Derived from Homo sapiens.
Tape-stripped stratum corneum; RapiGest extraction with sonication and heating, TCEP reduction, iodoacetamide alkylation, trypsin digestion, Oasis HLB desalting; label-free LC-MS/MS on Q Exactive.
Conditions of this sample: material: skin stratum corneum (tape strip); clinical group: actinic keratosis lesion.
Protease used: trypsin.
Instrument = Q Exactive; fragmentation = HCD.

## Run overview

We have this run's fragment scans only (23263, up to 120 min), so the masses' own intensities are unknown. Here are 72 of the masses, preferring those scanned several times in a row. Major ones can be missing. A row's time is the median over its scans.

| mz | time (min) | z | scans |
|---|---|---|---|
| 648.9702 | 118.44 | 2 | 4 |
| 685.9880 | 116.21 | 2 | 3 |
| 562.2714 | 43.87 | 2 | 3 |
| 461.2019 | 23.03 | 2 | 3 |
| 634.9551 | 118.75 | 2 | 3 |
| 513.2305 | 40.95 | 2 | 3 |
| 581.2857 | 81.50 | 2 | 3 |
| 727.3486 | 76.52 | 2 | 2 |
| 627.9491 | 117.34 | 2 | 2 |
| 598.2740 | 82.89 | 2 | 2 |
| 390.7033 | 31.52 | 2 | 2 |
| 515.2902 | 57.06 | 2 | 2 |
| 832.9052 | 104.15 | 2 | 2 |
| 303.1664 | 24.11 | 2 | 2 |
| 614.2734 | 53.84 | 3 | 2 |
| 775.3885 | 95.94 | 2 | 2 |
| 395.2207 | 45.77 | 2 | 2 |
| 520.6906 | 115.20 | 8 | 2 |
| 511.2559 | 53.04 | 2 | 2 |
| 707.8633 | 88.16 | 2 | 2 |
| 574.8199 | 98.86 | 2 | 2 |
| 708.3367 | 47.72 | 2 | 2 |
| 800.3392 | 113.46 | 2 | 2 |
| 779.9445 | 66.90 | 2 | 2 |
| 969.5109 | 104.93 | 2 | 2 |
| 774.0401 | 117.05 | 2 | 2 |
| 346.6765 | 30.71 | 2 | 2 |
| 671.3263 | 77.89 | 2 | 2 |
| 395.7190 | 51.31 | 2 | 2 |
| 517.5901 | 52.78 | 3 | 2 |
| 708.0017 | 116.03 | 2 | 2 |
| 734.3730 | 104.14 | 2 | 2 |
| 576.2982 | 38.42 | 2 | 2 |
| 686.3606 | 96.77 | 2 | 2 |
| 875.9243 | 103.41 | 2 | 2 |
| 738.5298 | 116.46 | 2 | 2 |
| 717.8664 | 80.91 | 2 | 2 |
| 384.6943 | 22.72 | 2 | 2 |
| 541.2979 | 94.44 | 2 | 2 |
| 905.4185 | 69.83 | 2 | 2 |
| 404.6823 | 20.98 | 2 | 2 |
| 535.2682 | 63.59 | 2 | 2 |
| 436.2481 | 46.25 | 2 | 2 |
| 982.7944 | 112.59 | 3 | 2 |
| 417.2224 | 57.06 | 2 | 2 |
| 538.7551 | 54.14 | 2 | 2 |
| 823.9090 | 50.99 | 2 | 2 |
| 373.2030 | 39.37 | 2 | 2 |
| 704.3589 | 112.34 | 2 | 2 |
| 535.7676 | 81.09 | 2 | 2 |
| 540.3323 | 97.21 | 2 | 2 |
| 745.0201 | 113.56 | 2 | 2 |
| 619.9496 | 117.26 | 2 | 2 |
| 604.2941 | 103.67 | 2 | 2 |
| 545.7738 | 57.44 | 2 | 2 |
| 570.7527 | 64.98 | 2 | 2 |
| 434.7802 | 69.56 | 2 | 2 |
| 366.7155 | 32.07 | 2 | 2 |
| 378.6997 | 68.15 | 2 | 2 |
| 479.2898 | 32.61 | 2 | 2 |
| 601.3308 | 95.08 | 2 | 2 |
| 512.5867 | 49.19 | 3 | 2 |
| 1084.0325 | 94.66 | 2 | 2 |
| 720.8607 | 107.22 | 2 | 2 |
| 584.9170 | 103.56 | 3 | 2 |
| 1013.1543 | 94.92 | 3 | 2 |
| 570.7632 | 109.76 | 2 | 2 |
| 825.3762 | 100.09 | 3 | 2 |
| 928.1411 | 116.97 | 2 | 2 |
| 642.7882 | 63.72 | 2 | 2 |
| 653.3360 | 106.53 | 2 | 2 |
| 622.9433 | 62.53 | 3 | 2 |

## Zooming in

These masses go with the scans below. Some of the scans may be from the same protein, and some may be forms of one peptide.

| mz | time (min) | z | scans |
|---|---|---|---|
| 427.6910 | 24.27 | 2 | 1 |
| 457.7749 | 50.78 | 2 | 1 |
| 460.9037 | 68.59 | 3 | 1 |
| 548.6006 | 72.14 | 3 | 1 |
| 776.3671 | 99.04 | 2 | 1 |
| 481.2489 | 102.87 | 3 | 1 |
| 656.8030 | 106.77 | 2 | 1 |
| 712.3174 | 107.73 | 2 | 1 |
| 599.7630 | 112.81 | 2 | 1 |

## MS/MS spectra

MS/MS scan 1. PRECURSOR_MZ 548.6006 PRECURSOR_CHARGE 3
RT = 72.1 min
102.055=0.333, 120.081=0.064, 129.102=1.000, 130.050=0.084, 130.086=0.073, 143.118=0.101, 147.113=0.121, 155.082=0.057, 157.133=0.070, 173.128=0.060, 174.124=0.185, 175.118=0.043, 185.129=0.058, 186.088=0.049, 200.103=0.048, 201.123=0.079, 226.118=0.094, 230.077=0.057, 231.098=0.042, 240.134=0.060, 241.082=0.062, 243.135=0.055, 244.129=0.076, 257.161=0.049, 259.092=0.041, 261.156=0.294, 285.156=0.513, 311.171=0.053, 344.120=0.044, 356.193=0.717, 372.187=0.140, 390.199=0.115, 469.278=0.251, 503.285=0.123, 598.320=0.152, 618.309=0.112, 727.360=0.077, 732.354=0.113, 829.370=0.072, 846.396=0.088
Putative IDs:
1. [Carbamidomethyl]-VQALEEANNDLENK | 75%
Source protein: Keratin, type I cytoskeletal 9 (KRT9, P35527) (or a close relative), if the peptide is right
Assigned peaks:
mz,ion
102.055,immonium E
129.102,a1
130.086,y1-NH3
147.113,y1
157.133,internal AL-CO
185.129,internal AL
186.088,internal AN
200.103,internal QA
230.077,internal ND
231.098,internal EE-CO
241.082,internal EE-H2O
243.135,internal LE
244.129,y2-NH3
257.161,a2
259.092,internal EE
261.156,y2
285.156,b2
344.120,internal NND
356.193,b3
372.187,y3-H2O
390.199,y3
469.278,b4
503.285,y4
598.320,b5
618.309,y5
727.360,b6
732.354,y6
829.370,y7-NH3
846.396,y7

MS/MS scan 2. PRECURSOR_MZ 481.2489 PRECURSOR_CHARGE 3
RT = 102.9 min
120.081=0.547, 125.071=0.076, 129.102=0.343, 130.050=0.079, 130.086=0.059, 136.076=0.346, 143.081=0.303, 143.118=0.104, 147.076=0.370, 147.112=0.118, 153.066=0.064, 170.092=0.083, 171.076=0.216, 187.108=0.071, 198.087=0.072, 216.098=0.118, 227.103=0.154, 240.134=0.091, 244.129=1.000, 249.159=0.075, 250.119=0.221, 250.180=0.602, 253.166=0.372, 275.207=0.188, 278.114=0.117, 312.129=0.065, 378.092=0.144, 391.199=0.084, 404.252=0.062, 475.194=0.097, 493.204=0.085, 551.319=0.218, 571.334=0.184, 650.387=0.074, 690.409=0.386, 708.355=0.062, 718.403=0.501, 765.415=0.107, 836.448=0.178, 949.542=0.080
Putative IDs:
1. [Carbamidomethyl]-GTNYLADVFEKK | 65%
Source protein: Protein S100-A7 (S100A7, P31151), if the peptide is right
Assigned peaks:
mz,ion
120.081,immonium F
129.102,y1-H2O
130.086,y1-NH3
136.076,immonium Y
147.112,y1
198.087,b2-H2O
216.098,b2
275.207,y2
312.129,b3-H2O
391.199,internal NYL
404.252,y3
475.194,b4-H2O
493.204,b4
551.319,y4
650.387,y5
765.415,y6
836.448,y7
949.542,y8

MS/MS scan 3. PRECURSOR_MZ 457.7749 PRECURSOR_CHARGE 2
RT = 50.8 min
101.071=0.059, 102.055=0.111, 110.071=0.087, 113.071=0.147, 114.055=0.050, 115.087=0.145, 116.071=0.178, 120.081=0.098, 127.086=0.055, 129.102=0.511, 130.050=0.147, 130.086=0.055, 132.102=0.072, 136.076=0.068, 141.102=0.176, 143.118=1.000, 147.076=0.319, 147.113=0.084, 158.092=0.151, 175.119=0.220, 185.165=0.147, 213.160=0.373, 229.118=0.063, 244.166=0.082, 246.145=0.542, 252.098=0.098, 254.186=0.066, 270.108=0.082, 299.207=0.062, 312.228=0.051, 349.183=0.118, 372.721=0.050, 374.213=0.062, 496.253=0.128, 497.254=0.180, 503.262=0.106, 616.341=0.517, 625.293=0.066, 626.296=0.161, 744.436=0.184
Putative IDs:
1. [Carbamidomethyl]-IKLEAQR | 85%
Source protein: Huntingtin-interacting protein 1-related protein (HIP1R, O75146)
Assigned peaks:
mz,ion
101.071,immonium Q
102.055,immonium E
143.118,a1
158.092,y1-NH3
175.119,y1
299.207,b2
372.721,y6++
374.213,y3
503.262,y4
616.341,y5
744.436,y6

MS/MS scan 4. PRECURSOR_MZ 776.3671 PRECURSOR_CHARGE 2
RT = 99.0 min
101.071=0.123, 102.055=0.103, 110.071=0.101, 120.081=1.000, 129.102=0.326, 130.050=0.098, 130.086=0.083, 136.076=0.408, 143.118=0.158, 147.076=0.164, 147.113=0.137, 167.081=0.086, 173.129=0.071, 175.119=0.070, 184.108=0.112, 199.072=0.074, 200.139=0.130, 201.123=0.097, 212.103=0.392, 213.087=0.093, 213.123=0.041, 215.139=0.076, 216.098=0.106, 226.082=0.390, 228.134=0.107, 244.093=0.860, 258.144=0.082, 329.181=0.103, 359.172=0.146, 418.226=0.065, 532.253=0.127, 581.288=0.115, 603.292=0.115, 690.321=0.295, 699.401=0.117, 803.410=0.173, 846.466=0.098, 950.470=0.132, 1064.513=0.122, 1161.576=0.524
Putative IDs:
1. ENFPNFLSAC[Carbamidomethyl]D[Dehydrated]KK | 90%
Source protein: Protein S100-A7 (S100A7, P31151) (or a close relative)
Assigned peaks:
mz,ion
102.055,a1
120.081,immonium F
129.102,y1-H2O
130.086,y1-NH3
147.113,y1
173.129,internal LS-CO
184.108,internal PN-CO
201.123,internal LS
212.103,internal PN
216.098,a2
226.082,b2-H2O
244.093,b2
359.172,internal NFP
532.253,y4
581.288,y10++
603.292,y5
690.321,y6
803.410,y7
950.470,y8
1064.513,y9
1161.576,y10

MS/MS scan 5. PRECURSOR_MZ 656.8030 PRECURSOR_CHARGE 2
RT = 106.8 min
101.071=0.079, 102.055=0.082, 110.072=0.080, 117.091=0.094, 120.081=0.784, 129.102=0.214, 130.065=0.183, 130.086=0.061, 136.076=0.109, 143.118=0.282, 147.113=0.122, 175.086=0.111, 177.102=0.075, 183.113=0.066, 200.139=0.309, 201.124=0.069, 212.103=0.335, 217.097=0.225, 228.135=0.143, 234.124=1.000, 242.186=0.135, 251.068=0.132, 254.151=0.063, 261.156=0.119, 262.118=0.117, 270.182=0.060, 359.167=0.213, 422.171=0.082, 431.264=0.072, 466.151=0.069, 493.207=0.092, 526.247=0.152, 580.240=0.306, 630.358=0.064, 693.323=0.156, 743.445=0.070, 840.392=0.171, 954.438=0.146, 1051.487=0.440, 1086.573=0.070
Putative IDs:
1. NFPNFLSAC[Carbamidomethyl]DK | 99%
Source protein: Protein S100-A7 (S100A7, P31151) (or a close relative)
Assigned peaks:
mz,ion
120.081,immonium F
129.102,y1-H2O
130.086,y1-NH3
147.113,y1
183.113,internal LS-H2O
201.124,internal LS
212.103,internal PN
234.124,a2
262.118,b2
359.167,b3
422.171,y3
493.207,y4
526.247,y9++
580.240,y5
693.323,y6
840.392,y7
954.438,y8

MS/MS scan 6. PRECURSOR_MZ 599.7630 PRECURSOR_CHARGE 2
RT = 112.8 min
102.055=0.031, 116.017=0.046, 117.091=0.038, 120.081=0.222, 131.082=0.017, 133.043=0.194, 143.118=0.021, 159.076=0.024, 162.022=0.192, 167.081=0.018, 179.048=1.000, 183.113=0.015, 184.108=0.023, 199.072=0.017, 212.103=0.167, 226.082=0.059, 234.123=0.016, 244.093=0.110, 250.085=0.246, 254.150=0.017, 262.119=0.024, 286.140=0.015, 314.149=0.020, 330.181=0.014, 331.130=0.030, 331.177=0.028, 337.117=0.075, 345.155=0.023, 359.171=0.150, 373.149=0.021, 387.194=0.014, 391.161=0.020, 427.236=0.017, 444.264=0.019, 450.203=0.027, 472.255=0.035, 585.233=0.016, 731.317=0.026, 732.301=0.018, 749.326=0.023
Relative to scan 4, the neutral mass is about 353.21 Da lighter. The peaks in common include that scan's b2. Shifted by that mass: that scan's y4 to 179.048 (y1 here), y5 to 250.085 (y2 here), y6 to 337.117 (y3 here), y7 to 450.203 (y4 here).
Putative IDs:
1. ENFPNFLSAC[Carbamidomethyl] | 99%
Source protein: Protein S100-A7 (S100A7, P31151) (or a close relative)
Assigned peaks:
mz,ion
102.055,a1
120.081,immonium F
131.082,internal SA-CO
133.043,immonium C(cam)
159.076,internal SA
179.048,y1
184.108,internal PN-CO
212.103,internal PN
226.082,b2-H2O
234.123,internal NF-CO
244.093,b2
250.085,y2
262.119,internal NF
337.117,y3
359.171,internal NFP
373.149,b3-H2O
391.161,b3
450.203,y4
472.255,internal PNFL
585.233,b5-NH3
731.317,b6-H2O
732.301,b6-NH3
749.326,b6

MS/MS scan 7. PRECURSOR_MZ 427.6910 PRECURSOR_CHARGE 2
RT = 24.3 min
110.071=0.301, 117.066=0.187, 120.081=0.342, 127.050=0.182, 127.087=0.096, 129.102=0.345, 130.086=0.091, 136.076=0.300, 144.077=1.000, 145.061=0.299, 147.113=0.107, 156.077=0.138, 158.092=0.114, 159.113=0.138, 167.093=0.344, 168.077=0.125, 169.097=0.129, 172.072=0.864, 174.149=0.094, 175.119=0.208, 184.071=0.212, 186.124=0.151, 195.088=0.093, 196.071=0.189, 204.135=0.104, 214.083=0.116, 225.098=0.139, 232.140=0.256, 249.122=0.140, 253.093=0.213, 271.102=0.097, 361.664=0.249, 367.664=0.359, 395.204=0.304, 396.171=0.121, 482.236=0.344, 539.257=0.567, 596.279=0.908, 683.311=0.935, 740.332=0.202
Putative IDs:
1. [Carbamidomethyl]-GGSGGSYGR | 85%
Source protein: Keratin, type I cytoskeletal 9 (KRT9, P35527) (or a close relative)
Assigned peaks:
mz,ion
117.066,internal GS-CO
127.050,internal GS-H2O
136.076,immonium Y
144.077,a2
145.061,internal GS
158.092,y1-NH3
172.072,b2
175.119,y1
232.140,y2
361.664,y8-H2O++
395.204,y3
482.236,y4
539.257,y5
596.279,y6
683.311,y7
740.332,y8

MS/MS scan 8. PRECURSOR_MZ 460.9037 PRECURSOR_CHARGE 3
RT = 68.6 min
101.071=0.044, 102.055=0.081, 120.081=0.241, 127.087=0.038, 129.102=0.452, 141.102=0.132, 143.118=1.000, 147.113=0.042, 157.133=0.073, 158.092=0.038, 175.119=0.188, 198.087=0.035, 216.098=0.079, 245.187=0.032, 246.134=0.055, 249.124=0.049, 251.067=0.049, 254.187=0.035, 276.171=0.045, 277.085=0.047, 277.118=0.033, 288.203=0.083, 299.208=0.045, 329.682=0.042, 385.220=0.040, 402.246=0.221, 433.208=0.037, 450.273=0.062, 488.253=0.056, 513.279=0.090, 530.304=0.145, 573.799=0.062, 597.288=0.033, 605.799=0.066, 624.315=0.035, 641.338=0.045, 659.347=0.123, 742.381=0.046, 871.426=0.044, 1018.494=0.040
Putative IDs:
1. [Carbamidomethyl]-IKFEM[Oxidation]EQNLR | 90%
Source protein: Keratin, type I cytoskeletal 9 (KRT9, P35527) (or a close relative)
Assigned peaks:
mz,ion
101.071,immonium Q
102.055,immonium E
120.081,immonium F
141.102,b2-H2O++
143.118,a1
158.092,y1-NH3
175.119,y1
249.124,internal FE-CO
276.171,internal KF
277.085,internal EM[Oxidation]
277.118,internal FE
288.203,y2
299.208,b2
385.220,y3-NH3
402.246,y3
513.279,y4-NH3
530.304,y4
573.799,y9-CH4SO++
597.288,y9-NH3++
605.799,y9++
641.338,y5-H2O
659.347,y5
742.381,y6-CH4SO
871.426,y7-CH4SO
1018.494,y8-CH4SO

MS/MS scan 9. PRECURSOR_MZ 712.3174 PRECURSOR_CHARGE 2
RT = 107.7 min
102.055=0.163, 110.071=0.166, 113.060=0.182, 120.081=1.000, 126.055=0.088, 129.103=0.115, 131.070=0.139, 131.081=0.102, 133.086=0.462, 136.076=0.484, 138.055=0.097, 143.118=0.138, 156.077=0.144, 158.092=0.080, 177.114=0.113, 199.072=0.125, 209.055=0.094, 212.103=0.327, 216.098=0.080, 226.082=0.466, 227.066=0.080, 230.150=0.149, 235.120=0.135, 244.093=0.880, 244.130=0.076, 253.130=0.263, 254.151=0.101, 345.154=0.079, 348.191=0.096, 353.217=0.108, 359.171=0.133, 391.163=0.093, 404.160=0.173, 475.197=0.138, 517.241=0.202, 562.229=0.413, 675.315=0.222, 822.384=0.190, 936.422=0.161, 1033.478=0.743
Relative to scan 4, the neutral mass is about 128.10 Da lighter. The peaks in common include that scan's b2. Moved by the same mass: that scan's y4 to 404.160 (y3 here), y5 to 475.197 (y4 here), y6 to 562.229 (y5 here), y7 to 675.315 (y6 here), y8 to 822.384 (y7 here).
Putative IDs:
1. ENFPNFLSAC[Carbamidomethyl]D[Dehydrated]K | 90%
Source protein: Protein S100-A7 (S100A7, P31151) (or a close relative)
Assigned peaks:
mz,ion
102.055,a1
120.081,immonium F
129.103,y1-H2O
212.103,internal PN
216.098,a2
226.082,b2-H2O
227.066,b2-NH3
244.093,b2
244.130,y2
348.191,internal FLS
359.171,internal NFP
391.163,b3
404.160,y3
475.197,y4
517.241,y9++
562.229,y5
675.315,y6
822.384,y7
936.422,y8
1033.478,y9

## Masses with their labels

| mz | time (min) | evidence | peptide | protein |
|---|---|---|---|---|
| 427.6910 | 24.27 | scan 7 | [Carbamidomethyl]-GGSGGSYGR | KRT9 (or a close relative) |
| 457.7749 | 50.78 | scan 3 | [Carbamidomethyl]-IKLEAQR | HIP1R |
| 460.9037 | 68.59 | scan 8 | [Carbamidomethyl]-IKFEM[Oxidation]EQNLR | KRT9 (or a close relative) |
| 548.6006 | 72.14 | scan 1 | [Carbamidomethyl]-VQALEEANNDLENK (uncertain) | KRT9 (or a close relative), if the peptide is right |
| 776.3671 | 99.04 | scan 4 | ENFPNFLSAC[Carbamidomethyl]D[Dehydrated]KK | S100A7 (or a close relative) |
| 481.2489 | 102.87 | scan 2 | [Carbamidomethyl]-GTNYLADVFEKK (uncertain) | S100A7, if the peptide is right |
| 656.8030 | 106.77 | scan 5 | NFPNFLSAC[Carbamidomethyl]DK | S100A7 (or a close relative) |
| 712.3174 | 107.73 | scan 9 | ENFPNFLSAC[Carbamidomethyl]D[Dehydrated]K | S100A7 (or a close relative) |
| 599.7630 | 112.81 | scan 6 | ENFPNFLSAC[Carbamidomethyl] | S100A7 (or a close relative) |

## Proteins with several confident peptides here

- Scans 4, 5, 6 and 9: 4 peptides of Protein S100-A7 (S100A7, P31151). These scans cover residues 38-50 of its 101 residues. Each could also come from a close relative. Scan 2 may belong here too.
- Scans 7 and 8: 2 peptides of Keratin, type I cytoskeletal 9 (KRT9, P35527). These scans cover residues 241-250 and 479-487 of its 623 residues. Scan 1 may belong here too.